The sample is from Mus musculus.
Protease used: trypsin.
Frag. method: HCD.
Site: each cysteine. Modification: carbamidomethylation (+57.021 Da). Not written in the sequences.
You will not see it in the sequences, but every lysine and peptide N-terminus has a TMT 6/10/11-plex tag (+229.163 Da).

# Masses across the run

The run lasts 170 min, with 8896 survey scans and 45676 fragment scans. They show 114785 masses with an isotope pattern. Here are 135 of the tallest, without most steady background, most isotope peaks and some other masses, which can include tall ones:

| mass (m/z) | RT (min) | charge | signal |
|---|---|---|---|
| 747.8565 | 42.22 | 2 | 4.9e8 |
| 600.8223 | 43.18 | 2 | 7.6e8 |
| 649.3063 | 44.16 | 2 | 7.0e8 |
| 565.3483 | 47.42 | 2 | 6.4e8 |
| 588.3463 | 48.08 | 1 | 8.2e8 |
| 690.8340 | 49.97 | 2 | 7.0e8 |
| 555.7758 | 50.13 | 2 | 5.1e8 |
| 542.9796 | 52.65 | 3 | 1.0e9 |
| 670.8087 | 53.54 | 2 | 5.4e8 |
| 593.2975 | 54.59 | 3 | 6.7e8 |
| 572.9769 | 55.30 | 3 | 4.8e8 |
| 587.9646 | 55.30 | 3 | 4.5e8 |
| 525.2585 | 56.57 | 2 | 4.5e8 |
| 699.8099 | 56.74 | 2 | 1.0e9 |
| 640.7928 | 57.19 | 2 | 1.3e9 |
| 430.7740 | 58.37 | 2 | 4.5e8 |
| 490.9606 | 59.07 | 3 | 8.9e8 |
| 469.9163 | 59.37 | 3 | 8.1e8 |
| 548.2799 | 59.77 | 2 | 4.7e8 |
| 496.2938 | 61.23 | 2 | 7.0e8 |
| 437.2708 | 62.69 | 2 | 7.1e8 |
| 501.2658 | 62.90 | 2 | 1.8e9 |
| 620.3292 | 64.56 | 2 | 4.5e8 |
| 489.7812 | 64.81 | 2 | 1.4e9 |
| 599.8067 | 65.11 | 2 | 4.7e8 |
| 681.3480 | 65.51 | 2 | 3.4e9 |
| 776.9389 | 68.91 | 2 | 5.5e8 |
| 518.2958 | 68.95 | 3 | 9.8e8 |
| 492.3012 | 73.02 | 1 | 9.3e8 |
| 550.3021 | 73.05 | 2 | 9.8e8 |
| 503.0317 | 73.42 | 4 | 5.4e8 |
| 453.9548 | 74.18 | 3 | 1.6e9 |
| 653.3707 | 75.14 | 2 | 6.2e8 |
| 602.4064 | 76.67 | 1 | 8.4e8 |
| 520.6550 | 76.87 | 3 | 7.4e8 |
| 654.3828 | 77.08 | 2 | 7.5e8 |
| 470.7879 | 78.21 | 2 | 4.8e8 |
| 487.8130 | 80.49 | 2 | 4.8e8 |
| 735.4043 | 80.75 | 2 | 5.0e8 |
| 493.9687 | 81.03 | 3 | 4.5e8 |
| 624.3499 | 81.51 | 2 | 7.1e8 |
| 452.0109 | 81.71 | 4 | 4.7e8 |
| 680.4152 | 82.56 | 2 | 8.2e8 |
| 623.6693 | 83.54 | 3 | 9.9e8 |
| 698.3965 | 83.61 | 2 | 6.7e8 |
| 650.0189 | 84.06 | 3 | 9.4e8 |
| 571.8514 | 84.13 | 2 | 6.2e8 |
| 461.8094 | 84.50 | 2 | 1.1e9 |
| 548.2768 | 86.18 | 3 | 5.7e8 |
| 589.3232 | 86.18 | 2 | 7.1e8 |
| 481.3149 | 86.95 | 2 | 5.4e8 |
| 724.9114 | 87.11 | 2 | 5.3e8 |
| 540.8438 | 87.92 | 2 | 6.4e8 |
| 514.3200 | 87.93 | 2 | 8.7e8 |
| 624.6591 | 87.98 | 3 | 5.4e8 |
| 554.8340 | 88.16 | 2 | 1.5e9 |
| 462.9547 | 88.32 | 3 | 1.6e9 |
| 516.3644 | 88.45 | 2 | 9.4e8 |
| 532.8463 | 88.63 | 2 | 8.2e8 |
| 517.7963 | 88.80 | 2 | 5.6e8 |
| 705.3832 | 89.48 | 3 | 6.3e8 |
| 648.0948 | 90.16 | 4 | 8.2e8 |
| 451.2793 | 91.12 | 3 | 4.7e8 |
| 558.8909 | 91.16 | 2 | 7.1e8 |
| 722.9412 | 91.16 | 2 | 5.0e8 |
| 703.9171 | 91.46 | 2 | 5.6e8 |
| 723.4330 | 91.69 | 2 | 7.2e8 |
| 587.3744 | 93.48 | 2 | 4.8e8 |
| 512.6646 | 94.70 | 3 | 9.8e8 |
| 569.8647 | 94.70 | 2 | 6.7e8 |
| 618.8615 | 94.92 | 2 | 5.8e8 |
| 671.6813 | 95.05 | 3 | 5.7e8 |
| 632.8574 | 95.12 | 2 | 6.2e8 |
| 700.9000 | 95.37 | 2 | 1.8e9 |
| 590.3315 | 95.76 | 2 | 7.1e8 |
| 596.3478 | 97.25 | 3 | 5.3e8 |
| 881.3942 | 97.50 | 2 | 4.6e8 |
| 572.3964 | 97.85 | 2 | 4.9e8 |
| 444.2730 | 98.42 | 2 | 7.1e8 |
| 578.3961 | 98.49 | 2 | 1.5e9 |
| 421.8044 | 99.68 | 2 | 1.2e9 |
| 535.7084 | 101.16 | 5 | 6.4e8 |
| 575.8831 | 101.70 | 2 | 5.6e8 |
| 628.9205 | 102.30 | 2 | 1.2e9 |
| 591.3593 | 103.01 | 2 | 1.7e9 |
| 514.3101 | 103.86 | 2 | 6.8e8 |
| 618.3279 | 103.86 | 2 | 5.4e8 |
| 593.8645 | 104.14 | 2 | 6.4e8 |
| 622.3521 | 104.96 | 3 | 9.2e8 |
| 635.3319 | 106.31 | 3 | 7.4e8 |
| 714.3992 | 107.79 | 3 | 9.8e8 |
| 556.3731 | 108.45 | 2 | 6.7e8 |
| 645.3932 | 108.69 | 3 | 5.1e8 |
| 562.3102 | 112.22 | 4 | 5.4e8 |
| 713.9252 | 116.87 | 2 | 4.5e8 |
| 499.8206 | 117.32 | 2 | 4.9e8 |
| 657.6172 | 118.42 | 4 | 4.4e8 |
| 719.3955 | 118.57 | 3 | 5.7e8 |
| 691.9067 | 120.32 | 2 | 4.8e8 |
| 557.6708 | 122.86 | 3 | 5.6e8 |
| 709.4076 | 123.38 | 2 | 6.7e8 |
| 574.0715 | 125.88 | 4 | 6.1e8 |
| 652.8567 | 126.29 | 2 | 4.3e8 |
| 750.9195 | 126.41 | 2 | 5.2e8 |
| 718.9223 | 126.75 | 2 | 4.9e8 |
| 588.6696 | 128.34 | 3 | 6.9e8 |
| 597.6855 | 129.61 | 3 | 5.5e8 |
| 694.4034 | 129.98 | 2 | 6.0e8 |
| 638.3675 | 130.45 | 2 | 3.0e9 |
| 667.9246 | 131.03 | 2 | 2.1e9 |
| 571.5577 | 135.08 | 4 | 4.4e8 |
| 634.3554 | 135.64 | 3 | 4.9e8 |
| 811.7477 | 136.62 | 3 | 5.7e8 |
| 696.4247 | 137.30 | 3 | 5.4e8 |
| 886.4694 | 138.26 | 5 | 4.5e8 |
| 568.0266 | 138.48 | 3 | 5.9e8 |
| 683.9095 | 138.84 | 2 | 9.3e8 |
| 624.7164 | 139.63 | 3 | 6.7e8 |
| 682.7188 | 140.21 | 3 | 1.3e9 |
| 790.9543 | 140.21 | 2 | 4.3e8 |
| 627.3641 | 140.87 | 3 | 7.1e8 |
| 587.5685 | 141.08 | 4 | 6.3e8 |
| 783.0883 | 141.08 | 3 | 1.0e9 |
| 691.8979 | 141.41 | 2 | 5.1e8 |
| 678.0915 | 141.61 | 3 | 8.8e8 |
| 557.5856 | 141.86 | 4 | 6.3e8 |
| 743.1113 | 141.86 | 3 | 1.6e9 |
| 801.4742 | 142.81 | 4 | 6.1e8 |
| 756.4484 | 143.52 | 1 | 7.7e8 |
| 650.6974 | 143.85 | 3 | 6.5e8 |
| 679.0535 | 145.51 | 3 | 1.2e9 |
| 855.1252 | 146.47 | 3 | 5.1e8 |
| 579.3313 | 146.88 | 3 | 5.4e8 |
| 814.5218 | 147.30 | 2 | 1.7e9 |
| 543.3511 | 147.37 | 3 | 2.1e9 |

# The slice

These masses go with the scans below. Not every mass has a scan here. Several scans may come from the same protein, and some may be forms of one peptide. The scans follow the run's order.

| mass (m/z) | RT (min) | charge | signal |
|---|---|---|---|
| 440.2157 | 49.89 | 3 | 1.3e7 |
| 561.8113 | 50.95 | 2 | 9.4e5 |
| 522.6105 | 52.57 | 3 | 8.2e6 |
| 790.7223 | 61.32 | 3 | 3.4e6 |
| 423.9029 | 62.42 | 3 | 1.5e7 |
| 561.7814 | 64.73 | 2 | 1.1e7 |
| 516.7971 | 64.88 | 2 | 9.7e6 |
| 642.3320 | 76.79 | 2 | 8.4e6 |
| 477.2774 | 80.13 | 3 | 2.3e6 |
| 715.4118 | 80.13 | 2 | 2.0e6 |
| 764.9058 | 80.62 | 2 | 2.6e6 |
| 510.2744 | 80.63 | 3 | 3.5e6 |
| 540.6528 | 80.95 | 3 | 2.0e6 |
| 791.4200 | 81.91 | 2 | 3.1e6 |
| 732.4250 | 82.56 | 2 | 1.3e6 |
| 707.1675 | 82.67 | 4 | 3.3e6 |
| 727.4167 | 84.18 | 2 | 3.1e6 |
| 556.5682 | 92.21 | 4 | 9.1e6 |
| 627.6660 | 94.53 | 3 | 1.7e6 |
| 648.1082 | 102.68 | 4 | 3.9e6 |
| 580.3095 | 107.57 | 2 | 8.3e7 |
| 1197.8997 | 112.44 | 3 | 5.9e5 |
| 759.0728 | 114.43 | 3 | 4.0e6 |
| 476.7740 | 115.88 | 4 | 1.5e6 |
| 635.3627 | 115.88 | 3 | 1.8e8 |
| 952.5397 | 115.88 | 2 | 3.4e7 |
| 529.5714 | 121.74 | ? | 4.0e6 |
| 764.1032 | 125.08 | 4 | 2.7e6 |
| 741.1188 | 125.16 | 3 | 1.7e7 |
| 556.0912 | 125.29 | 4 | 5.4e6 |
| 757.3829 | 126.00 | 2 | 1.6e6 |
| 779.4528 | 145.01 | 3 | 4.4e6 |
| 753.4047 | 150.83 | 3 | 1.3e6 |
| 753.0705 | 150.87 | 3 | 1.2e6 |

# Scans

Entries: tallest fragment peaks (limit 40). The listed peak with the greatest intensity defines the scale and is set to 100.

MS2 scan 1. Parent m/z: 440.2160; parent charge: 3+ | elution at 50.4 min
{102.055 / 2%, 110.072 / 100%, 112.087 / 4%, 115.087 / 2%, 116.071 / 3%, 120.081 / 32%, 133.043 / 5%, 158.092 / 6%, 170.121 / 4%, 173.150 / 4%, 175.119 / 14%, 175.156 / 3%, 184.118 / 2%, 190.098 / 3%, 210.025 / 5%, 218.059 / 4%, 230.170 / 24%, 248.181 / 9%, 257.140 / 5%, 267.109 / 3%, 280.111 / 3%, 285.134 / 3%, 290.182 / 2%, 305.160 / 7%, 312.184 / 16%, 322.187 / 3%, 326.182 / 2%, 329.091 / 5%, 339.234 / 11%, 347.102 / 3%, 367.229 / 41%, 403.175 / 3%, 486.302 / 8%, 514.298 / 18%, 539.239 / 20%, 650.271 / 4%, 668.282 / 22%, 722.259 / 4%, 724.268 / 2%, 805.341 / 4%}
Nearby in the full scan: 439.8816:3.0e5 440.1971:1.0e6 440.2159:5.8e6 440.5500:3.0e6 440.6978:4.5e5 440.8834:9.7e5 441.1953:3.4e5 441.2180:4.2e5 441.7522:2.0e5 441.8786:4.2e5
Annotated peaks: 110.072 (immonium H), 367.229 (b1), 120.081 (immonium F), 230.170 (cleaved tag), 668.282 (y5), 539.239 (y4), 514.298 (b2), 175.119 (y1), 339.234 (a1), 486.302 (a2), 305.160 (y2-NH3), 158.092 (y1-NH3), 329.091 (internal-EGC-H2O), 133.043 (immonium C(cam)), 257.140 (internal-FH-CO), 805.341 (y6), 218.059 (internal-GC), 112.087 (immonium R-NH3), 650.271 (y5-H2O), 322.187 (y2), 347.102 (internal-EGC), 403.175 (y6^2+), 285.134 (internal-FH), 267.109 (internal-HE), 102.055 (immonium E), 326.182 (b3^2+), 184.118 (b1^2+)
Best match: HFHEGCFR
Certainty: almost certain, 99%

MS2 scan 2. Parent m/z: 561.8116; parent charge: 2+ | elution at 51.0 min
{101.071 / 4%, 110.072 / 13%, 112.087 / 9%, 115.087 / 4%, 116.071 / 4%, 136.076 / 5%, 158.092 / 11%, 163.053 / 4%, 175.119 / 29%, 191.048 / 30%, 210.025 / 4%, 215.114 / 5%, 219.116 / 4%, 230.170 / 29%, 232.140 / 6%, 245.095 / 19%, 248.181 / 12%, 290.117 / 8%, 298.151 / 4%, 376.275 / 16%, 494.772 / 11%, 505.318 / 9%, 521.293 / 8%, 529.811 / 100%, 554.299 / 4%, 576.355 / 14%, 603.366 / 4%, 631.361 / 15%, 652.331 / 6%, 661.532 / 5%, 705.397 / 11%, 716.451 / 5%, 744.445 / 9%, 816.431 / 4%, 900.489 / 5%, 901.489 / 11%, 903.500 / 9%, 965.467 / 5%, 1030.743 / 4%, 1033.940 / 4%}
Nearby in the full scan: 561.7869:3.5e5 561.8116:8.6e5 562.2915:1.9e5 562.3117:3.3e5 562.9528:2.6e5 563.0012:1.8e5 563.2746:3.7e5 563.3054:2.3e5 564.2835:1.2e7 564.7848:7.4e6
Annotated peaks: 529.811 (p-CH4SO^2+), 230.170 (cleaved tag), 175.119 (y1), 631.361 (b5), 158.092 (y1-NH3), 744.445 (b6), 112.087 (immonium R-NH3), 232.140 (y2), 716.451 (a6), 215.114 (y2-NH3), 603.366 (a5)
Best match: GSVSALM(+15.99)GR
Certainty: almost certain, 99%

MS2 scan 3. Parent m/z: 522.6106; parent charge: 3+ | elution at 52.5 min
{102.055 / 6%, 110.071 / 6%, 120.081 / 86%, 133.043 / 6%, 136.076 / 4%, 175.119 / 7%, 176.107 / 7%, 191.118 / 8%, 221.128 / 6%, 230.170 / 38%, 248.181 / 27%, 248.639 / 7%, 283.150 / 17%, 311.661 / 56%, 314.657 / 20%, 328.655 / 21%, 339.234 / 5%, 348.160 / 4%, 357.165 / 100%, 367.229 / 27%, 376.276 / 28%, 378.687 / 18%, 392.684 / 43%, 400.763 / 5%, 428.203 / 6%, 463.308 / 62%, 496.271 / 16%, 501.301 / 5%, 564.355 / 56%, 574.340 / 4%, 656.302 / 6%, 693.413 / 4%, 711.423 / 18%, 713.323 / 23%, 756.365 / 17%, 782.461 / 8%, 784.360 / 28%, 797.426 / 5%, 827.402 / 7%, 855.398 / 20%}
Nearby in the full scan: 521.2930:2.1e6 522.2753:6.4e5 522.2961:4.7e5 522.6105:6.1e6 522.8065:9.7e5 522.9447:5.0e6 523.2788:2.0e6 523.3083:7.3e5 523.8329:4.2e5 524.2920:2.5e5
Annotated peaks: 357.165 (b4^2+), 120.081 (immonium F), 463.308 (y2), 564.355 (y3), 392.684 (b5^2+), 230.170 (cleaved tag), 784.360 (b5), 376.276 (y1), 367.229 (b1), 713.323 (b4), 328.655 (b3^2+), 855.398 (b6), 711.423 (y4), 756.365 (a5), 496.271 (b2), 782.461 (y5), 827.402 (a6), 248.639 (b2^2+), 133.043 (immonium C(cam)), 656.302 (b3), 102.055 (immonium E), 428.203 (b6^2+), 110.071 (immonium H), 339.234 (a1), 348.160 (b4-H2O^2+), 693.413 (y4-H2O)
Best match: HECGAAFTSK
Certainty: almost certain, 99%

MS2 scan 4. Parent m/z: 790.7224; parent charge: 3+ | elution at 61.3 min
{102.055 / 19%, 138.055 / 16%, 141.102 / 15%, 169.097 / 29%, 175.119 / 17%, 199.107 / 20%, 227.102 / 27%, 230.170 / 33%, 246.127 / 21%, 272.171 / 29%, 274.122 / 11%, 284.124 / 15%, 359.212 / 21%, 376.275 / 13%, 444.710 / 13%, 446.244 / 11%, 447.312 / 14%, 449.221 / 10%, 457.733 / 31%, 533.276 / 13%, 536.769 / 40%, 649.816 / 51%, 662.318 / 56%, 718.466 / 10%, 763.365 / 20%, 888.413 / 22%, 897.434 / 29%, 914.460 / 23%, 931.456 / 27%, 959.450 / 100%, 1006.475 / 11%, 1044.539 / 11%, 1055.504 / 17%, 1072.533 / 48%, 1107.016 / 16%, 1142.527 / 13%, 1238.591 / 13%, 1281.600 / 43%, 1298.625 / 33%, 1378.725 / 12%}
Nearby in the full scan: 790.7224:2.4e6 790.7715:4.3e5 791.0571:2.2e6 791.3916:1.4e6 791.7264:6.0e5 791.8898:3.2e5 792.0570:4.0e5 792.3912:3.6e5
Annotated peaks: 959.450 (b7), 662.318 (b4), 649.816 (y11^2+), 1072.533 (b8), 1281.600 (y11-NH3), 536.769 (y9^2+), 230.170 (cleaved tag), 1298.625 (b10), 457.733 (y7^2+), 169.097 (internal-PA), 897.434 (y7-NH3), 272.171 (y2), 931.456 (a7), 227.102 (internal-EP), 914.460 (y7), 888.413 (b6), 359.212 (b1), 199.107 (internal-TP), 102.055 (immonium E), 175.119 (y1), 1055.504 (y9-NH3), 284.124 (internal-PEG), 141.102 (internal-PA-CO), 533.276 (b3), 1006.475 (y18^2+), 446.244 (b2), 1044.539 (a8), 449.221 (y7-NH3^2+)
Best match: ESSEEPALPEGTPTCQRPR
Certainty: almost certain, 98%

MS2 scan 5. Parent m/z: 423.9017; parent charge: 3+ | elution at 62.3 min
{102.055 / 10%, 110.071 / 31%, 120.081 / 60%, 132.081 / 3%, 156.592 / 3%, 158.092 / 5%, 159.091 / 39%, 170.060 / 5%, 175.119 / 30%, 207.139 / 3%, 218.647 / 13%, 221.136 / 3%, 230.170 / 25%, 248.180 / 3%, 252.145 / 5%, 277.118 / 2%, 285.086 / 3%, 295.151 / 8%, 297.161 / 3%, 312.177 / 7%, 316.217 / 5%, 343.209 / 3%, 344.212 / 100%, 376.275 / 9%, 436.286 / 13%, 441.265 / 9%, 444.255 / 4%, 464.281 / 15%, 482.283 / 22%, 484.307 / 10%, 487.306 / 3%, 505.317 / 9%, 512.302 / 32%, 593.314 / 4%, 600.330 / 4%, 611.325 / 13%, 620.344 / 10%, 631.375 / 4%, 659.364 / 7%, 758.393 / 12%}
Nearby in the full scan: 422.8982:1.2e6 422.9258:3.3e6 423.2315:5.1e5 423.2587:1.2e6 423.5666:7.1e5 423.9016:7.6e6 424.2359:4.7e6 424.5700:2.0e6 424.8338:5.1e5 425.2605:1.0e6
Annotated peaks: 344.212 (b1), 120.081 (immonium F), 512.302 (b3), 110.071 (immonium H), 175.119 (y1), 230.170 (cleaved tag), 482.283 (y4), 611.325 (y5), 758.393 (y6), 102.055 (immonium E), 484.307 (a3), 441.265 (b2), 295.151 (y2-NH3), 312.177 (y2), 659.364 (b4), 316.217 (a1), 158.092 (y1-NH3), 593.314 (y5-H2O), 631.375 (a4), 156.592 (y2^2+), 297.161 (y5-H2O^2+), 277.118 (internal-FE)
Best match: NPAFEGLHR
Certainty: almost certain, 99%

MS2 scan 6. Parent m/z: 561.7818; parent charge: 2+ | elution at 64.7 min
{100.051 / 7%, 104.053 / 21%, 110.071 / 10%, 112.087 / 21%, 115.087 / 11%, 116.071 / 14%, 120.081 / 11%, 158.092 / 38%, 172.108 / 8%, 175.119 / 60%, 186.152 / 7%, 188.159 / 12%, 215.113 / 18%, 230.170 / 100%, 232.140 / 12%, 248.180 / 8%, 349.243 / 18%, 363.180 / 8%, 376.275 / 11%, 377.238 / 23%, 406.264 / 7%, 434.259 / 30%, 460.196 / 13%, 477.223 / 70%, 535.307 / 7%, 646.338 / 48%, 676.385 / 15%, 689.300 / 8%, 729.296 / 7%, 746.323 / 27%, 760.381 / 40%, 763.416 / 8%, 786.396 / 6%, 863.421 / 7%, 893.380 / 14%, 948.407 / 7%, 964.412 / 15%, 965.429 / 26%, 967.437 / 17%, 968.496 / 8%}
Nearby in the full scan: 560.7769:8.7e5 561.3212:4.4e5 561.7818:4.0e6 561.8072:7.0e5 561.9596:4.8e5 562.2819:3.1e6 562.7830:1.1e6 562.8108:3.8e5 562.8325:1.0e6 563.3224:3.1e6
Annotated peaks: 230.170 (cleaved tag), 477.223 (y4), 175.119 (y1), 646.338 (b4), 760.381 (b5), 158.092 (y1-NH3), 434.259 (b2), 746.323 (y7), 377.238 (b1), 112.087 (immonium R-NH3), 104.053 (immonium M), 215.113 (y2-NH3), 349.243 (a1), 460.196 (y4-NH3), 232.140 (y2), 120.081 (immonium F), 689.300 (y6), 363.180 (y3), 729.296 (y7-NH3), 406.264 (a2)
Best match: FGPDNMGR
Certainty: almost certain, 99%

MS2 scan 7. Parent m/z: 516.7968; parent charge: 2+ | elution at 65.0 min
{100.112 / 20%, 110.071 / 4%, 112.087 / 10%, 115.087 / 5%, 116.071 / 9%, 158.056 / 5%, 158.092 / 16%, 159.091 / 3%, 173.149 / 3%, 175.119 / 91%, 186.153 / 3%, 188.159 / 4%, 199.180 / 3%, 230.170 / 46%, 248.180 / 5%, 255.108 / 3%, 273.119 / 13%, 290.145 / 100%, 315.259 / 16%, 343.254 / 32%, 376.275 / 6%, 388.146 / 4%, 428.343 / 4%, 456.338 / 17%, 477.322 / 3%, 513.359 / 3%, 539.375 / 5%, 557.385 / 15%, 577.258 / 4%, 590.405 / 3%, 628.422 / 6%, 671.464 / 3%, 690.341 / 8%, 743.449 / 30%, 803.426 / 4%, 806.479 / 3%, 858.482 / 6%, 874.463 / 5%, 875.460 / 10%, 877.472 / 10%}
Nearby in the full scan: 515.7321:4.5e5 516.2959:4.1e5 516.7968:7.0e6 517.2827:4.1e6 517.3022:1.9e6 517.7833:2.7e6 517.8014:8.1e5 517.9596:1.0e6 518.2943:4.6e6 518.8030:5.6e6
Annotated peaks: 290.145 (y2), 175.119 (y1), 230.170 (cleaved tag), 343.254 (b1), 743.449 (b5), 456.338 (b2), 315.259 (a1), 158.092 (y1-NH3), 557.385 (b3), 273.119 (y2-NH3), 112.087 (immonium R-NH3), 690.341 (y6), 858.482 (b6), 628.422 (b4), 539.375 (b3-H2O), 577.258 (y5), 388.146 (y3-NH3), 428.343 (a2)
Best match: LLTADDR
Certainty: almost certain, 99%

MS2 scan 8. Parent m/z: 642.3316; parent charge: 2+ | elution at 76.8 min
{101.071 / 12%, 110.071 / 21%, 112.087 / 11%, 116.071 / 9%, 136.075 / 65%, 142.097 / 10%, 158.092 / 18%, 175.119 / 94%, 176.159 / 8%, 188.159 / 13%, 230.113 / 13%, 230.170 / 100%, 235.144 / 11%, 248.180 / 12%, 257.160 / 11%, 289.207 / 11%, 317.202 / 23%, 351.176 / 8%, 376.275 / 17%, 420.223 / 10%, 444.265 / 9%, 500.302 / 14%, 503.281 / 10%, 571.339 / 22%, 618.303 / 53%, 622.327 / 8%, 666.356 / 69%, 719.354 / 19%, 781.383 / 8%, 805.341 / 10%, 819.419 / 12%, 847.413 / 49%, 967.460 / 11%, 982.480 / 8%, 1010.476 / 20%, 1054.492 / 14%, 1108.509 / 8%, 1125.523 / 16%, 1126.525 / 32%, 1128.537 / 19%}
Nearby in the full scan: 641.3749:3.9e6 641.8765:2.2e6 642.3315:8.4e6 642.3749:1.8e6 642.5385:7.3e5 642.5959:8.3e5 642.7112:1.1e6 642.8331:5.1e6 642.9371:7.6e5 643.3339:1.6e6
Annotated peaks: 230.170 (cleaved tag), 175.119 (y1), 666.356 (y5), 136.075 (immonium Y), 618.303 (b3), 847.413 (b5), 317.202 (b1), 1010.476 (b6), 719.354 (b4), 158.092 (y1-NH3), 230.113 (internal-TQ), 101.071 (immonium Q), 819.419 (a5), 257.160 (y2-NH3), 967.460 (y7), 112.087 (immonium R-NH3), 289.207 (a1), 503.281 (b2), 420.223 (y3-NH3), 781.383 (y6), 982.480 (a6)
Best match: SWDTQYVR
Certainty: almost certain, 99%

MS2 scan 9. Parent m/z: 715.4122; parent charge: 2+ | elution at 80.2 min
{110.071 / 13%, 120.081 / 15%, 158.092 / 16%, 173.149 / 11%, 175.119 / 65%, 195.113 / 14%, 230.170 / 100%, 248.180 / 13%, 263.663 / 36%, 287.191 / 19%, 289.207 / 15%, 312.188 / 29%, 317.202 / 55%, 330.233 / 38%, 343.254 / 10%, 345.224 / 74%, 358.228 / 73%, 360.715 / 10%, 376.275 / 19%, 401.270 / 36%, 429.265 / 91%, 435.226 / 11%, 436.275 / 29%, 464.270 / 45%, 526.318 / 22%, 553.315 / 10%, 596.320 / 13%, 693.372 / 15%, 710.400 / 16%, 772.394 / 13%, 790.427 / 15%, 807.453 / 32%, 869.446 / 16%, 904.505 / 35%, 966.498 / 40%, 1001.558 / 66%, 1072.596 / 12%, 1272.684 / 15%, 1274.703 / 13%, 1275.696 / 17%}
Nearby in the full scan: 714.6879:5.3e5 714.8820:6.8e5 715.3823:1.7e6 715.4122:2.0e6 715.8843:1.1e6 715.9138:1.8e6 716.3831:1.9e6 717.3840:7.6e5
Annotated peaks: 230.170 (cleaved tag), 429.265 (b3), 358.228 (b2), 1001.558 (y9), 175.119 (y1), 330.233 (a2), 401.270 (a3), 904.505 (y8), 807.453 (y7), 526.318 (b4), 287.191 (b1), 710.400 (y6), 158.092 (y1-NH3), 790.427 (y7-NH3), 693.372 (y6-NH3), 195.113 (internal-PP), 596.320 (y5-NH3), 1072.596 (y10)
Best match: GAAPPPPPPMIR
Certainty: almost certain, 99%

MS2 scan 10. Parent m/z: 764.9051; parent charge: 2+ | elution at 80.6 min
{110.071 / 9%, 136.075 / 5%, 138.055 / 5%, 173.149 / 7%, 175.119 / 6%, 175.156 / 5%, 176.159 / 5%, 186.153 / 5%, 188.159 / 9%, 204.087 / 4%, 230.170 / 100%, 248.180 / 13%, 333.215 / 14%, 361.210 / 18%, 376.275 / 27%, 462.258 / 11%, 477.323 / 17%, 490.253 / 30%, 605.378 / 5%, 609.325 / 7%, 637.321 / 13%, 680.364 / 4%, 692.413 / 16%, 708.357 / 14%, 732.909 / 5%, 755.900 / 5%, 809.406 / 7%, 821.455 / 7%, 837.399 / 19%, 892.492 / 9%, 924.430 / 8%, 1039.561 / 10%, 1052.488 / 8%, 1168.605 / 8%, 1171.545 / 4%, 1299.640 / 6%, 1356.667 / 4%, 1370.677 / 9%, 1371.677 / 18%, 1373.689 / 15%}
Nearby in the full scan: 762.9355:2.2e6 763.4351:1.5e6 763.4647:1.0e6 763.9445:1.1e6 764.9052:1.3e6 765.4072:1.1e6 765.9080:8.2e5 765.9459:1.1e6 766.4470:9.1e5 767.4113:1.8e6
Annotated peaks: 230.170 (cleaved tag), 490.253 (b2), 376.275 (y1), 837.399 (b5), 361.210 (b1), 477.323 (y2), 692.413 (y4), 333.215 (a1), 708.357 (b4), 637.321 (b3), 462.258 (a2), 1039.561 (y7), 892.492 (y6), 924.430 (b6), 1168.605 (y8), 1052.488 (b7), 609.325 (a3), 821.455 (y5), 809.406 (a5), 755.900 (p-H2O^2+), 605.378 (y3), 680.364 (a4)
Best match: MEFAESQTK
Certainty: almost certain, 99%

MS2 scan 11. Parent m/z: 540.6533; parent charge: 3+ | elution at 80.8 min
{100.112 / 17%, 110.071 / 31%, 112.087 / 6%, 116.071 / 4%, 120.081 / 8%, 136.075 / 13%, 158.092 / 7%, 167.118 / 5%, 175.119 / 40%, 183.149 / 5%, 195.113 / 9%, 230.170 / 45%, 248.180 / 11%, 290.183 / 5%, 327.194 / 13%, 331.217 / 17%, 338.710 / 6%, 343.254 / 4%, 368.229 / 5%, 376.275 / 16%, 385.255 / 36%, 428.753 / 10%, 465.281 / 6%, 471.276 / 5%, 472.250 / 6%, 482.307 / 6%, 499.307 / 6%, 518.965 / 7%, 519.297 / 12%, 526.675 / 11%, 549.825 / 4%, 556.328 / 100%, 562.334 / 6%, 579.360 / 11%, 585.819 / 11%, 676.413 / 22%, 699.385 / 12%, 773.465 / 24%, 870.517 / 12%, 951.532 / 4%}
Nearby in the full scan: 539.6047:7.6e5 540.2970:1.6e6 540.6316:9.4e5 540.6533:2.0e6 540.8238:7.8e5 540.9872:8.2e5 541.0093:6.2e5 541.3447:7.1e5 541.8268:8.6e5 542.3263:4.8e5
Annotated peaks: 556.328 (b4), 230.170 (cleaved tag), 175.119 (y1), 385.255 (y3), 773.465 (y7), 676.413 (y6), 331.217 (b1), 870.517 (y8), 579.360 (y5), 195.113 (internal-PP), 158.092 (y1-NH3), 465.281 (y4-NH3), 562.334 (y5-NH3), 112.087 (immonium R-NH3), 482.307 (y4), 499.307 (b3), 338.710 (y6^2+), 368.229 (y3-NH3), 167.118 (internal-PP-CO), 290.183 (y5^2+)
Best match: TPAGPPPPPPPPLR
Certainty: almost certain, 99%

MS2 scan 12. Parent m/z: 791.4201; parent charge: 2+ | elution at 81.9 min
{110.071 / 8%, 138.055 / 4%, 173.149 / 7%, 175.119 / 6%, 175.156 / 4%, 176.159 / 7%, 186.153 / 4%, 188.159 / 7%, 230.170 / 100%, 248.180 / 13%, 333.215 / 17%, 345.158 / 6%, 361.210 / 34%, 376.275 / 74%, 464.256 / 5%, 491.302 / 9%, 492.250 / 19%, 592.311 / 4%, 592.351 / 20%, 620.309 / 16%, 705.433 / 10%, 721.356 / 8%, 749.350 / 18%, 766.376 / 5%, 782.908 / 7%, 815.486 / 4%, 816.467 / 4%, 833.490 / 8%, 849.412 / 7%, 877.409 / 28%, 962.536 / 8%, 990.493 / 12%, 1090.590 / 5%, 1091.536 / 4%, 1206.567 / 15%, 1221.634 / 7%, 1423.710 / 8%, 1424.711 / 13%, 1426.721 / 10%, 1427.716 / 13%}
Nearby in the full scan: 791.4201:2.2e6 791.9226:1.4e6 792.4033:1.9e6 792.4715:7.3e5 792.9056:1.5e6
Annotated peaks: 230.170 (cleaved tag), 376.275 (y1), 361.210 (b1), 877.409 (b5), 592.351 (y3), 492.250 (b2), 749.350 (b4), 333.215 (a1), 620.309 (b3), 1206.567 (b8), 990.493 (b6), 705.433 (y4), 491.302 (y2), 721.356 (a4), 962.536 (y6), 833.490 (y5), 849.412 (a5), 1221.634 (y8), 782.908 (p-NH3^2+), 464.256 (a2), 1090.590 (y7), 1091.536 (b7), 816.467 (y5-NH3), 815.486 (y5-H2O), 592.311 (a3)
Best match: MMQEQITDK
Certainty: almost certain, 99%

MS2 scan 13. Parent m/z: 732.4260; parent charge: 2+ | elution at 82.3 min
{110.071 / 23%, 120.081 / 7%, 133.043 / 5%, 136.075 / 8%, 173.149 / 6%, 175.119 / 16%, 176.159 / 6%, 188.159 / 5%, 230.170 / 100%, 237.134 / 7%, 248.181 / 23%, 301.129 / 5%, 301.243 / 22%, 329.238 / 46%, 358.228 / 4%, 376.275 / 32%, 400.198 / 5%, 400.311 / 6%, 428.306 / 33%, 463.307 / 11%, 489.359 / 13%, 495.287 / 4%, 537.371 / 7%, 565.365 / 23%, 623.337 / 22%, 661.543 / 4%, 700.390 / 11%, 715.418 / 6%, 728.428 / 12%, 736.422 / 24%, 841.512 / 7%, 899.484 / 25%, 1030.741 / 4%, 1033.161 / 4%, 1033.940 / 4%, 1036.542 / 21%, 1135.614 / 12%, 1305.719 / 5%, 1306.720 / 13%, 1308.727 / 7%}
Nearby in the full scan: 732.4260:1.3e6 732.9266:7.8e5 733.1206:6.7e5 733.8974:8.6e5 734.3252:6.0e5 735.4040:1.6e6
Annotated peaks: 230.170 (cleaved tag), 329.238 (b1), 428.306 (b2), 376.275 (y1), 899.484 (y5), 736.422 (y4), 565.365 (b3), 110.071 (immonium H), 623.337 (y3), 301.243 (a1), 1036.542 (y6), 1135.614 (y7), 728.428 (b4), 463.307 (y2), 136.075 (immonium Y), 237.134 (internal-VH), 537.371 (a3), 841.512 (b5), 400.311 (a2), 301.129 (internal-HY), 133.043 (immonium C(cam)), 400.198 (internal-VHY)
Best match: VVHYLCSK
Certainty: almost certain, 99%

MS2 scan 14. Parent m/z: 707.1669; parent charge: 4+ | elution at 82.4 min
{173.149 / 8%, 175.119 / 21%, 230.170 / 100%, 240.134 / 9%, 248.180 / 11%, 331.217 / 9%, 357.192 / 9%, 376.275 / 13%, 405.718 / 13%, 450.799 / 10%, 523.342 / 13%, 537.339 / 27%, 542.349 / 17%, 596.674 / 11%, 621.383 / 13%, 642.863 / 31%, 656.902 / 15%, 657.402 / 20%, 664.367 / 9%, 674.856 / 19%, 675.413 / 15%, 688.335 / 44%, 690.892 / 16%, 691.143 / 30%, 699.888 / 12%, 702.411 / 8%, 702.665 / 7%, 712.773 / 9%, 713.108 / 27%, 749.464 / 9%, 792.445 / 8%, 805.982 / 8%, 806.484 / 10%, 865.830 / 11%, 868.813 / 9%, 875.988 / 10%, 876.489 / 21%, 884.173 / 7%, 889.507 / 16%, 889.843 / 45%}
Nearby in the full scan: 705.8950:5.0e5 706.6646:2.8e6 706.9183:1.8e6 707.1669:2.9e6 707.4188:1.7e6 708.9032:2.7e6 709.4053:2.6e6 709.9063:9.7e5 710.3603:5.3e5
Annotated peaks: 230.170 (cleaved tag), 688.335 (y8), 713.108 (b16^3+ iso1), 537.339 (b6^2+), 876.489 (y18^2+ iso1), 175.119 (y1), 657.402 (b9^2+ iso1), 656.902 (b9^2+), 621.383 (b8^2+), 699.888 (y14^2+), 875.988 (y18^2+), 806.484 (b13^2+ iso1), 664.367 (y13^2+), 331.217 (b1), 240.134 (internal-PAA), 712.773 (b16^3+), 702.411 (p-NH3^4+), 805.982 (b13^2+), 702.665 (p-NH3^4+ iso1)
Best match: TNGLTKPAALAGGPAKPGGTGGSR via the M+2 peak
Certainty: highly likely, 90%

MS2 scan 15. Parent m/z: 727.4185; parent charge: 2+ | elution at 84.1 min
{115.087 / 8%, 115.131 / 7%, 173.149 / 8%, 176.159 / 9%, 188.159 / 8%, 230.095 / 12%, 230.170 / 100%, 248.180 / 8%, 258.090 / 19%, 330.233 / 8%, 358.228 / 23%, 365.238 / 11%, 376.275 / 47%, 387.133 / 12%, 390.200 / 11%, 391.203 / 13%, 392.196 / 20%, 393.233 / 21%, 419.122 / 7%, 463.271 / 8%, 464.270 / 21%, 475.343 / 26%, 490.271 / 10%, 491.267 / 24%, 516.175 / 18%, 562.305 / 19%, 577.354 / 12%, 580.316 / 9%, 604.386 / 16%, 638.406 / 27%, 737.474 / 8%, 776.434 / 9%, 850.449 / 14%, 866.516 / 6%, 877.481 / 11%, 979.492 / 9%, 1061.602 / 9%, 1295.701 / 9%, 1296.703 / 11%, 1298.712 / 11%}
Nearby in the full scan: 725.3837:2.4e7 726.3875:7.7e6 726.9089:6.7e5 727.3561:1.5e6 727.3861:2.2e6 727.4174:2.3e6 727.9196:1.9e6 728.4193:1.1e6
Annotated peaks: 230.170 (cleaved tag), 376.275 (y1), 475.343 (y2), 464.270 (b2), 393.233 (b1), 604.386 (y3), 850.449 (b6), 577.354 (b3), 877.481 (y6), 365.238 (a1), 1061.602 (y8), 979.492 (b7), 776.434 (y5)
Best match: YALTGDEVK
Certainty: almost certain, 99%

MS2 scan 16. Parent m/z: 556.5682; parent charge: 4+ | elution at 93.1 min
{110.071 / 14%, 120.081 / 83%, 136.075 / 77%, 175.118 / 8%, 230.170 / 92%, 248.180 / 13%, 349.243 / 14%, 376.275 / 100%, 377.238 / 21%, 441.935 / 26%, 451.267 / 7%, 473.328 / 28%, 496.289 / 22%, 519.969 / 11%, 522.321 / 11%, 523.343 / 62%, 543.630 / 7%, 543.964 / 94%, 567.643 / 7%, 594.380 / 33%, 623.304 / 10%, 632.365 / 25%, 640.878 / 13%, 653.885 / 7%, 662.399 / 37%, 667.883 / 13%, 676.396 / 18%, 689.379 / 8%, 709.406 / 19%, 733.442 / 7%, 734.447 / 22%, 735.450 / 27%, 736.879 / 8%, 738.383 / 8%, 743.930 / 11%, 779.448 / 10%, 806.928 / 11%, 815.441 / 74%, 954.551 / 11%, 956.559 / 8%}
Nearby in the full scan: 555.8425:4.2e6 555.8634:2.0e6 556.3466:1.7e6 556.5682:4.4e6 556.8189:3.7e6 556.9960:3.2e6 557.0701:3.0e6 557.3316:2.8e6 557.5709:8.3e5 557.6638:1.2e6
Annotated peaks: 376.275 (y1), 543.964 (b10^3+), 230.170 (cleaved tag), 120.081 (immonium F), 136.075 (immonium Y), 815.441 (b10^2+), 523.343 (y2), 594.380 (y3), 632.365 (b7-NH3^2+), 709.406 (y4), 676.396 (b8^2+), 667.883 (b8-NH3^2+), 640.878 (b7^2+), 806.928 (b10-NH3^2+), 522.321 (b5-NH3^2+), 567.643 (b11^3+), 451.267 (b8^3+)
Best match: YKRPGYGAYDAFK
Certainty: almost certain, 99%

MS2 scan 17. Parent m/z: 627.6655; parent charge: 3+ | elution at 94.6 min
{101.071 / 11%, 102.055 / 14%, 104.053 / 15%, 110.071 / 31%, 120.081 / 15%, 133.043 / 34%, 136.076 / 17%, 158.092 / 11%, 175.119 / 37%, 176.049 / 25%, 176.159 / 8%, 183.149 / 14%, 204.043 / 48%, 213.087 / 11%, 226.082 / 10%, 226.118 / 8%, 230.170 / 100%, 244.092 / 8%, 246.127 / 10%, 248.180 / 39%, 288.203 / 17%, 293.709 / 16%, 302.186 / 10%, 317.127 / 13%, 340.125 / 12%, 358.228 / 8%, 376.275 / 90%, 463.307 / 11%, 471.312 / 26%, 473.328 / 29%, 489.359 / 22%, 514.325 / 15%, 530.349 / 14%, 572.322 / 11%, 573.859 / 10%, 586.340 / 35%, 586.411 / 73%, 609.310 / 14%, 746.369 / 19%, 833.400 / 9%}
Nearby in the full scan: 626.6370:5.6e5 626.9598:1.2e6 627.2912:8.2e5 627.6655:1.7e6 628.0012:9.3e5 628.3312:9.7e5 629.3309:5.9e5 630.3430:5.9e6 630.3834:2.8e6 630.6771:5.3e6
Annotated peaks: 230.170 (cleaved tag), 376.275 (y1), 586.411 (y3), 586.340 (b4), 133.043 (immonium C(cam)), 471.312 (b3), 489.359 (y2), 746.369 (b5), 293.709 (y3^2+), 104.053 (immonium M), 102.055 (immonium E), 833.400 (b6), 358.228 (b2)
Best match: AGLN(+0.98)CSTETMPIK
Certainty: almost certain, 99%

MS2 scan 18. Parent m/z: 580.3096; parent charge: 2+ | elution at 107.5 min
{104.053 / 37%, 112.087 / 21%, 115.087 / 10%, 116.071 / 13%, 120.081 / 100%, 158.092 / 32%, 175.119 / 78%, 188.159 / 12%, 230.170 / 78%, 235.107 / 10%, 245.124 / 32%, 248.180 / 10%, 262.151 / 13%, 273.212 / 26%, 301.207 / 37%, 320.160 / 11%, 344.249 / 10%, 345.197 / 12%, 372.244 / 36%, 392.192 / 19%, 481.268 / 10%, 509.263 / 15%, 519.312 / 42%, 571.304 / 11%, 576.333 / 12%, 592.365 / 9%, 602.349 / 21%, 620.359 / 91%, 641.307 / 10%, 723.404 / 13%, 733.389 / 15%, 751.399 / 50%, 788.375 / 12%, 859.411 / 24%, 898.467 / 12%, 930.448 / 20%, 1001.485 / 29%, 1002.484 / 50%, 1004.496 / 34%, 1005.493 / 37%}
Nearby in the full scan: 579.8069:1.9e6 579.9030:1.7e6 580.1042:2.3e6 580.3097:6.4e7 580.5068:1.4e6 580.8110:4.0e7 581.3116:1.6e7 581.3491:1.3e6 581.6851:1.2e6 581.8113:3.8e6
Annotated peaks: 120.081 (immonium F), 620.359 (b4), 175.119 (y1), 230.170 (cleaved tag), 751.399 (b5), 519.312 (b3), 104.053 (immonium M), 301.207 (b1), 372.244 (b2), 158.092 (y1-NH3), 245.124 (y2-NH3), 273.212 (a1), 859.411 (y7), 112.087 (immonium R-NH3), 602.349 (b4-H2O), 392.192 (y3-NH3), 733.389 (b5-H2O), 723.404 (a5), 262.151 (y2), 898.467 (b6), 788.375 (y6), 571.304 (p-H2O^2+), 320.160 (internal-AFT), 641.307 (y5), 235.107 (internal-FS), 344.249 (a2), 592.365 (a4)
Best match: AAFTMFSR
Certainty: almost certain, 99%

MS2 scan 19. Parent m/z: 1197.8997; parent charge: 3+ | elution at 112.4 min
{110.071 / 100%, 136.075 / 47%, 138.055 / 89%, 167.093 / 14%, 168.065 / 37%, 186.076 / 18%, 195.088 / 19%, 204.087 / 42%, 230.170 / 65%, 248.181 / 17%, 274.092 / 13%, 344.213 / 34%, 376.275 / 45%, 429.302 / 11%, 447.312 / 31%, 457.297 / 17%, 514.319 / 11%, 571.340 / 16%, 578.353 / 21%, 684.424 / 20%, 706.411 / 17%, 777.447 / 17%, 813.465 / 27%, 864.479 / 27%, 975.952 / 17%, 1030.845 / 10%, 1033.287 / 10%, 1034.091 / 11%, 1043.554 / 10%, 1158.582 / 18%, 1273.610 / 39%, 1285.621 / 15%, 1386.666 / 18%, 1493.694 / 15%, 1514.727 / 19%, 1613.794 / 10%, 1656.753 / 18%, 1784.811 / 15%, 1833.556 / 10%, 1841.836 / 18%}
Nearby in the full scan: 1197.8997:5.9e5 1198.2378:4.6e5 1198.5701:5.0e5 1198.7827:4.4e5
Annotated peaks: 110.071 (immonium H), 230.170 (cleaved tag), 136.075 (immonium Y), 376.275 (y1), 1273.610 (b10), 344.213 (b1), 447.312 (y2), 813.465 (b6), 864.479 (y6), 578.353 (y3), 684.424 (b5), 195.088 (internal-GH), 1514.727 (y11), 1386.666 (y10), 1841.836 (b15), 1158.582 (b9), 1656.753 (b13), 457.297 (b2), 777.447 (y5), 706.411 (y4), 571.340 (b4), 1285.621 (y9), 1493.694 (b12), 1784.811 (b14), 167.093 (internal-GH-CO), 429.302 (a2), 514.319 (b3), 1613.794 (y12), 1043.554 (b8)
Best match: NLGGLETEDDYGYQGHVQTCNFSAQMAK
Certainty: almost certain, 99%

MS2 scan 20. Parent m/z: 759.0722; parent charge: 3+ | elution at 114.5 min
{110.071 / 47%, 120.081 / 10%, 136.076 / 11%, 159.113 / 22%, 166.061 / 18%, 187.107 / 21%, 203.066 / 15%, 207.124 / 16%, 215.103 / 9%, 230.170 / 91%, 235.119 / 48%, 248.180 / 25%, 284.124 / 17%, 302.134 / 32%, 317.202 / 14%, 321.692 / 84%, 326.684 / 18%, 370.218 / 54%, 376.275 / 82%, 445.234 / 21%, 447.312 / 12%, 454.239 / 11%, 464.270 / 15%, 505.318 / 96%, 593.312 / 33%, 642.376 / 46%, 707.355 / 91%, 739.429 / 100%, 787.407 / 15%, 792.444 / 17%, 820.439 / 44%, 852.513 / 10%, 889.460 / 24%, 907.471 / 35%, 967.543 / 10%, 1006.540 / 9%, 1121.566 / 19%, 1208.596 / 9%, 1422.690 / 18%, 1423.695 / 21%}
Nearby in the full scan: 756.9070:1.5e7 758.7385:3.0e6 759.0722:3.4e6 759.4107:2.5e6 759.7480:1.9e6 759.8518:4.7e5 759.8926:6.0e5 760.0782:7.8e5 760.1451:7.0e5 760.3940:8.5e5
Annotated peaks: 739.429 (y4), 505.318 (y2), 707.355 (b4), 230.170 (cleaved tag), 321.692 (y3^2+), 376.275 (y1), 370.218 (y4^2+), 235.119 (internal-PH), 110.071 (immonium H), 642.376 (y3), 820.439 (b5), 907.471 (b6), 593.312 (b3), 302.134 (internal-SVD), 889.460 (b6-H2O), 159.113 (internal-SV-CO), 187.107 (internal-SV), 1423.695 (b11 iso1), 1121.566 (b8), 1422.690 (b11), 792.444 (a5), 284.124 (internal-SVD-H2O), 207.124 (internal-PH-CO), 464.270 (b2), 203.066 (internal-DS), 317.202 (b1), 120.081 (immonium F), 967.543 (y6), 852.513 (y5), 1006.540 (b7), 215.103 (internal-VD), 1208.596 (b9)
Best match: SFENISVDSVDLPHEK via the M+1 peak
Certainty: almost certain, 99%

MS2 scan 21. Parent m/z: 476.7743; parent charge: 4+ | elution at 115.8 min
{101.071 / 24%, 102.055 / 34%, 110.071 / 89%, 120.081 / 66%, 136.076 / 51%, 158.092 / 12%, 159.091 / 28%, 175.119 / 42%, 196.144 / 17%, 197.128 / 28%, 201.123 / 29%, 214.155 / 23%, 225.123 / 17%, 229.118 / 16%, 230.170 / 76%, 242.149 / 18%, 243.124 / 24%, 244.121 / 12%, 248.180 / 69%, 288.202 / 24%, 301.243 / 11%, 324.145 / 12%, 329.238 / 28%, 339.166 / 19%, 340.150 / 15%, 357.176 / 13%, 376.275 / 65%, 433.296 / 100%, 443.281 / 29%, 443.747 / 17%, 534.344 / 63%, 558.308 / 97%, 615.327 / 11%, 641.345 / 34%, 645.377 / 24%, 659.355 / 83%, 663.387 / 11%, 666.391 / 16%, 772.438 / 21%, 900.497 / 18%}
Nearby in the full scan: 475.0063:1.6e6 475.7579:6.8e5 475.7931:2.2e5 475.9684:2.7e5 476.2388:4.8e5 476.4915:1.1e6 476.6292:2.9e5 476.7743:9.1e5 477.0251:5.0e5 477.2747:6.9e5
Annotated peaks: 433.296 (y2), 558.308 (b3), 659.355 (b4), 230.170 (cleaved tag), 376.275 (y1), 534.344 (y3), 102.055 (immonium E), 641.345 (b4-H2O), 443.281 (b2), 201.123 (internal-ID-CO), 329.238 (b1), 645.377 (y4-H2O), 101.071 (immonium Q), 214.155 (internal-IQ-CO), 772.438 (b5), 242.149 (internal-IQ), 900.497 (b6), 229.118 (internal-ID), 357.176 (internal-QID), 301.243 (a1), 663.387 (y4)
Best match: VNDTIQIDLETGK
Certainty: almost certain, 99%

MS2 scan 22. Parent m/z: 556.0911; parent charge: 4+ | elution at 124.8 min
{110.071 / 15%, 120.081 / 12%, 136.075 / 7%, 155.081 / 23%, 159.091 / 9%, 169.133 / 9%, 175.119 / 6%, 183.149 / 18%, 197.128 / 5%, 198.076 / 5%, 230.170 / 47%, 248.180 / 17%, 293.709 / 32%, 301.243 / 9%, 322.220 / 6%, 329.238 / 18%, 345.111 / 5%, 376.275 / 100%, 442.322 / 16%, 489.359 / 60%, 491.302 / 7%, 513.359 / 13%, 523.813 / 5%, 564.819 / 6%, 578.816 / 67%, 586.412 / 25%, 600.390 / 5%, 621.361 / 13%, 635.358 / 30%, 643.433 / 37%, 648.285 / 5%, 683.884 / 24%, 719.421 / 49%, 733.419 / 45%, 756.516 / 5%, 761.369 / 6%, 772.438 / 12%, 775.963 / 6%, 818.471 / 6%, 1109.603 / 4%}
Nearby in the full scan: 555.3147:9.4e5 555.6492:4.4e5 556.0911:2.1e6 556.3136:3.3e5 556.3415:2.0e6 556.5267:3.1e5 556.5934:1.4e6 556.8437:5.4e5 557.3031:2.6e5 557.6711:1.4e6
Annotated peaks: 376.275 (y1), 578.816 (b9^2+), 489.359 (y2), 230.170 (cleaved tag), 733.419 (b12^2+), 643.433 (y4), 293.709 (y3^2+), 635.358 (b10^2+), 586.412 (y3), 683.884 (b11^2+), 155.081 (internal-GP), 329.238 (b1), 442.322 (b2), 513.359 (b3), 772.438 (b6), 169.133 (internal-PV-CO), 301.243 (a1), 818.471 (b14^2+), 322.220 (y4^2+), 756.516 (y5), 197.128 (internal-PV), 600.390 (b4)
Best match: VLASGDNNRIPVIGPLK
Certainty: almost certain, 99%

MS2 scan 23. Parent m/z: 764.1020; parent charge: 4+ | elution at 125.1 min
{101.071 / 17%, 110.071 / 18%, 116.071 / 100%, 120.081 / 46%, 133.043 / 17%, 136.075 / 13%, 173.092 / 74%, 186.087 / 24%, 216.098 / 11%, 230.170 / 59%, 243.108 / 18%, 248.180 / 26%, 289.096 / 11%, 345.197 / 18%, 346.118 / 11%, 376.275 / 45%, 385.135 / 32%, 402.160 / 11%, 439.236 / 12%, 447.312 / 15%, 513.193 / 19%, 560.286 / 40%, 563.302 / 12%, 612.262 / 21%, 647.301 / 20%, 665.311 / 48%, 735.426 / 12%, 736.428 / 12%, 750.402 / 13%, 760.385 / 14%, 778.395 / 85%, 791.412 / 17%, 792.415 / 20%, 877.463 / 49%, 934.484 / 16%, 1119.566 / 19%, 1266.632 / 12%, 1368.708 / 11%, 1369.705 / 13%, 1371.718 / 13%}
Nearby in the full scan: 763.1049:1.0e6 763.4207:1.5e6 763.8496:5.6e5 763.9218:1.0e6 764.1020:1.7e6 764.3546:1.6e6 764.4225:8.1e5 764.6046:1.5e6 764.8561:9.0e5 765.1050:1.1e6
Annotated peaks: 116.071 (y1), 778.395 (b5), 173.092 (y2), 230.170 (cleaved tag), 877.463 (b6), 665.311 (b4), 120.081 (immonium F), 385.135 (internal-PDGD), 186.087 (internal-GQ), 612.262 (internal-PDGDQV), 647.301 (b4-H2O), 513.193 (internal-PDGDQ), 1119.566 (b9), 243.108 (internal-GQG), 133.043 (immonium C(cam)), 101.071 (immonium Q), 934.484 (b7), 760.385 (b5-H2O), 750.402 (a5), 1266.632 (b10), 346.118 (internal-CQG), 216.098 (internal-SQ), 289.096 (internal-CQ)
Best match: CSTSLVGQGFVPDGDQVLCQGCSQAGP
Certainty: highly likely, 90%

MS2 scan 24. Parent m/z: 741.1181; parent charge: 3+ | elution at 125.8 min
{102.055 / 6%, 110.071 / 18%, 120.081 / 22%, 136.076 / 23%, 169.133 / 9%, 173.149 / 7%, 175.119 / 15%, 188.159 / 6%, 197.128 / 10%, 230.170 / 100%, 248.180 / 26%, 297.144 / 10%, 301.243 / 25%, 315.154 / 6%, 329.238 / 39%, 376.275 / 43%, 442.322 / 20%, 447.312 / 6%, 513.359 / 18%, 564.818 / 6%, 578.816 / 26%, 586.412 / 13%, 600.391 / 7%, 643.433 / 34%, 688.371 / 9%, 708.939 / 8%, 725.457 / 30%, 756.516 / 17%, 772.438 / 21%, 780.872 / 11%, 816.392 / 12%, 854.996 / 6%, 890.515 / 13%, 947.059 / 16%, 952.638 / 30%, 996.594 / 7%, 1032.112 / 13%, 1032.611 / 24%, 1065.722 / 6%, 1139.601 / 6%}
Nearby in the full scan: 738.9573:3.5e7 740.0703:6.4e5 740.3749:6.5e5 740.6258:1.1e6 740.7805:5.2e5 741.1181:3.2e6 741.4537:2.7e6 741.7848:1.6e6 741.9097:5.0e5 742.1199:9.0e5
The same neutral mass as scan 22, at another charge. Recurring here: scan 22's b3, b4, b6, b9^2+, y1, y3, y4 and y5.
Annotated peaks: 230.170 (cleaved tag), 376.275 (y1), 329.238 (b1), 643.433 (y4), 952.638 (y7), 725.457 (y11^2+), 578.816 (b9^2+), 301.243 (a1), 772.438 (b6), 442.322 (b2), 513.359 (b3), 756.516 (y5), 947.059 (y16^2+), 890.515 (y15^2+), 586.412 (y3), 197.128 (internal-PV), 169.133 (internal-PV-CO), 600.391 (b4), 854.996 (y14^2+), 1065.722 (y8), 1139.601 (b9-NH3)
Best match: VLASGDNNRIPVIGPLK
Certainty: almost certain, 99%

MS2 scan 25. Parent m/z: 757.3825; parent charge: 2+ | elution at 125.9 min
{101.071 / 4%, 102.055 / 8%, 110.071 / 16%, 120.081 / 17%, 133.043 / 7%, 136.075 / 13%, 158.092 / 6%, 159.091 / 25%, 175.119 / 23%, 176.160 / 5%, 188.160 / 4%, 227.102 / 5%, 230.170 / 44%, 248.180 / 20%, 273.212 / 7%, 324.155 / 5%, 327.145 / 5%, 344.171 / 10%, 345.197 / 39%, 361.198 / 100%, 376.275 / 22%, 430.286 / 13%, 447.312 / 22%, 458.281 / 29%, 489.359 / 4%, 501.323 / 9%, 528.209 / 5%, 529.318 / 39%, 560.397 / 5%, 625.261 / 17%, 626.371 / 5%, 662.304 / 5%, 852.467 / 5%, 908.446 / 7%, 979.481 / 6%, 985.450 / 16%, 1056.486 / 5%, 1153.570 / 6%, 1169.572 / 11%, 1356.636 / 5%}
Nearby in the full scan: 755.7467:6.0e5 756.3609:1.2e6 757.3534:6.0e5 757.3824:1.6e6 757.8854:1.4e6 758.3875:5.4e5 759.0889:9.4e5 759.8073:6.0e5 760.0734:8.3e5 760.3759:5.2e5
Annotated peaks: 361.198 (y2), 230.170 (cleaved tag), 529.318 (b3), 345.197 (b1), 458.281 (b2), 159.091 (immonium W), 175.119 (y1), 625.261 (internal-PPEWD), 985.450 (y7), 430.286 (a2), 1169.572 (y9), 344.171 (y2-NH3), 501.323 (a3), 102.055 (immonium E), 1153.570 (b8), 158.092 (y1-NH3), 662.304 (y4), 852.467 (b6), 626.371 (b4), 528.209 (internal-PEWD), 1056.486 (y8), 227.102 (internal-PE), 324.155 (internal-PPE)
Best match: DLAPPEWDWR
Certainty: almost certain, 99%

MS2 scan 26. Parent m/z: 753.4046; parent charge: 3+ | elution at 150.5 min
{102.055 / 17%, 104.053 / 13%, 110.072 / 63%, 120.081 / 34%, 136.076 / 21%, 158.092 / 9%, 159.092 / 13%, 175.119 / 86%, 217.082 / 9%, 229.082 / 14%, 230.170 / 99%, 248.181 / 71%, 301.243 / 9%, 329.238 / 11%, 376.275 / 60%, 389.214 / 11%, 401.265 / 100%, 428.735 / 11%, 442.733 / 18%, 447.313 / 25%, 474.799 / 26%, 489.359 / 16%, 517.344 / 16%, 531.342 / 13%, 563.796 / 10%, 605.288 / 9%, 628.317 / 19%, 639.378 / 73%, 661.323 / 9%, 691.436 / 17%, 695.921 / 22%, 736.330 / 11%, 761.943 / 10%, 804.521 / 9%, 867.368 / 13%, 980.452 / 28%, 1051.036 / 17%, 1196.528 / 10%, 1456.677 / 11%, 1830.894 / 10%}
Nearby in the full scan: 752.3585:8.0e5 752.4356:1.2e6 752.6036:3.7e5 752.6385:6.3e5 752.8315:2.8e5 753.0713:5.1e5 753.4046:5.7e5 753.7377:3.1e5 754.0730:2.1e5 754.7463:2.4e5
Annotated peaks: 401.265 (b3^2+), 230.170 (cleaved tag), 175.119 (y1), 639.378 (b7^2+), 120.081 (immonium F), 980.452 (y8), 474.799 (b4^2+), 695.921 (b8^2+), 102.055 (immonium E), 531.342 (b5^2+), 104.053 (immonium M), 867.368 (y7), 1456.677 (y12), 329.238 (b1), 736.330 (y6), 389.214 (y3), 1196.528 (y10), 158.092 (y1-NH3), 217.082 (internal-TD), 605.288 (y5), 301.243 (a1)
Best match: VKDFLTDLMMSEVDR via the M+1 peak
Certainty: almost certain, 99%

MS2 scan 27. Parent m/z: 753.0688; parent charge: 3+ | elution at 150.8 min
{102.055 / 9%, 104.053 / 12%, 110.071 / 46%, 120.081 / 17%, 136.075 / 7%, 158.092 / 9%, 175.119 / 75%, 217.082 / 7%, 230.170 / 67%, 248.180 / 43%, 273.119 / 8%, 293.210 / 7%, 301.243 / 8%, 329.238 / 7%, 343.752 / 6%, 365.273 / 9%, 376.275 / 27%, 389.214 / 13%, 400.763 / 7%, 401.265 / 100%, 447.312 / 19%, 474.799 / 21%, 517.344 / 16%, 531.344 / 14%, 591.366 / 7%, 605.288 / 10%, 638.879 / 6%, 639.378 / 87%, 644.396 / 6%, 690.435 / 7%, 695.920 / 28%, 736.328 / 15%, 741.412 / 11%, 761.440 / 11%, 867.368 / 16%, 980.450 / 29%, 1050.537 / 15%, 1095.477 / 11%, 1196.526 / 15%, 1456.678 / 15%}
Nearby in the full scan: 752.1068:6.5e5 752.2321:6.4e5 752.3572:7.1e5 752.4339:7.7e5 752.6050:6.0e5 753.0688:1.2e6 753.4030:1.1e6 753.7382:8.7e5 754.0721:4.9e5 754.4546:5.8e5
Annotated peaks: 401.265 (b3^2+), 639.378 (b7^2+), 175.119 (y1), 230.170 (cleaved tag), 980.450 (y8), 695.920 (b8^2+), 474.799 (b4^2+), 120.081 (immonium F), 867.368 (y7), 1456.678 (y12), 736.328 (y6), 1196.526 (y10), 531.344 (b5^2+), 389.214 (y3), 104.053 (immonium M), 761.440 (b9^2+), 1095.477 (y9), 605.288 (y5), 158.092 (y1-NH3), 102.055 (immonium E), 273.119 (y2-NH3), 301.243 (a1), 329.238 (b1), 217.082 (internal-TD), 343.752 (b2^2+)
Best match: VKDFLTDLMMSEVDR
Certainty: almost certain, 99%

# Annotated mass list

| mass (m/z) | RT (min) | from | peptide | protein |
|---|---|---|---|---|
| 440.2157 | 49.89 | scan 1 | HFHEGCFR | Fhl3 |
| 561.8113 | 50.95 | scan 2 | GSVSALM(+15.99)GR | Cul4a |
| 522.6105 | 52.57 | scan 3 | HECGAAFTSK | Cul4a (or a close relative) |
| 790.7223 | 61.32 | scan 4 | ESSEEPALPEGTPTCQRPR | Arhgap29 |
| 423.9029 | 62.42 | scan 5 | NPAFEGLHR | Arhgap29 |
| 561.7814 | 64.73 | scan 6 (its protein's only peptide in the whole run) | FGPDNMGR | Akap8 (rests on one peptide) |
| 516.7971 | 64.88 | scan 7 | LLTADDR | Aldoa |
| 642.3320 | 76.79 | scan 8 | SWDTQYVR | Arhgap29 |
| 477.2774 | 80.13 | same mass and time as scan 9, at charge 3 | GAAPPPPPPMIR | Wipf2 |
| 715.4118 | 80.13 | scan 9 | GAAPPPPPPMIR | Wipf2 |
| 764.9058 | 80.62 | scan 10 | MEFAESQTK | Cwc22 |
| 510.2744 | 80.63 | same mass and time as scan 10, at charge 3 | MEFAESQTK | Cwc22 |
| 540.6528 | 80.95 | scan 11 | TPAGPPPPPPPPLR | Wipf2 |
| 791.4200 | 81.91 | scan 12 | MMQEQITDK | Cwc22 |
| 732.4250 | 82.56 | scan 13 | VVHYLCSK | Pla2g15 |
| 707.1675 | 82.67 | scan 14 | TNGLTKPAALAGGPAKPGGTGGSR via the M+2 peak | Cul4a |
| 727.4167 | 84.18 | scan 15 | YALTGDEVK | Rps4x |
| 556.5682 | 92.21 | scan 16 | YKRPGYGAYDAFK | Eif2s1 |
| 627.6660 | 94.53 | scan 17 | AGLN(+0.98)CSTETMPIK | Eif2s1 |
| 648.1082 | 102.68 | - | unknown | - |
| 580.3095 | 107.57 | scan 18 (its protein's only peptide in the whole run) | AAFTMFSR | Ctsa (rests on one peptide) |
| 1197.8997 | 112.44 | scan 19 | NLGGLETEDDYGYQGHVQTCNFSAQMAK | Ctsf |
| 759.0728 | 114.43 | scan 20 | SFENISVDSVDLPHEK via the M+1 peak | Arhgap29 |
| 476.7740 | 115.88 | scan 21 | VNDTIQIDLETGK | Rps4x |
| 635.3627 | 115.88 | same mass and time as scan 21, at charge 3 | VNDTIQIDLETGK | Rps4x |
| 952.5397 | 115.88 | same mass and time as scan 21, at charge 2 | VNDTIQIDLETGK | Rps4x |
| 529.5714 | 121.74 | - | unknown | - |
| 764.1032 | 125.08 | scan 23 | CSTSLVGQGFVPDGDQVLCQGCSQAGP | Fhl3 |
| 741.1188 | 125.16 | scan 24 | VLASGDNNRIPVIGPLK | Pla2g15 |
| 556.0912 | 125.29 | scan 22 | VLASGDNNRIPVIGPLK | Pla2g15 |
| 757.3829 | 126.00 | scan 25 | DLAPPEWDWR | Ctsf |
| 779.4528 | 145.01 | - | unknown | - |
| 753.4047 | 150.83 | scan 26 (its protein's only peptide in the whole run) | VKDFLTDLMMSEVDR via the M+1 peak | Dab2ip (rests on one peptide) |
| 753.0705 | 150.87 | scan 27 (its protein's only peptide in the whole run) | VKDFLTDLMMSEVDR | Dab2ip (rests on one peptide) |

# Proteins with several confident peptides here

- Scans 1 and 23: 2 peptides of Four and a half LIM domains protein 3 (Fhl3, Q9R059). These scans cover residues 60-67 and 263-289 of its 289 residues.
- Scans 2, 3 and 14: 3 peptides of Cullin-4A (Cul4a, Q3TCH7). These scans cover residues 9-41 and 481-490 of its 759 residues. 1 of the peptides could also come from a close relative.
- Scans 4, 5, 8 and 20: 4 peptides of Rho GTPase-activating protein 29 (Arhgap29, Q8CGF1). These scans cover residues 171-186, 1060-1068, 1090-1097 and 1230-1248 of its 1266 residues.
- Scans 9 and 11: 2 peptides of WAS/WASL-interacting protein family member 2 (Wipf2, Q6PEV3). These scans cover residues 322-333 and 366-379 of its 440 residues.
- Scans 10 and 12: 2 peptides of Pre-mRNA-splicing factor CWC22 homolog (Cwc22, Q8C5N3). These scans cover residues 139-147 and 478-486 of its 908 residues.
- Scans 13, 22 and 24: 2 peptides of Lysosomal phospholipase A and acyltransferase (Pla2g15, Q8VEB4). These scans cover residues 60-67 and 239-255 of its 412 residues.
- Scans 15 and 21: 2 peptides of Small ribosomal subunit protein eS4 (Rps4x, P62702). These scans cover residues 54-62 and 156-168 of its 263 residues.
- Scans 16 and 17: 2 peptides of Eukaryotic translation initiation factor 2 subunit 1 (Eif2s1, Q6ZWX6). These scans cover residues 142-154 and 214-226 of its 315 residues.
- Scans 19 and 25: 2 peptides of Cathepsin F (Ctsf, Q9R013). These scans cover residues 247-256 and 325-352 of its 462 residues.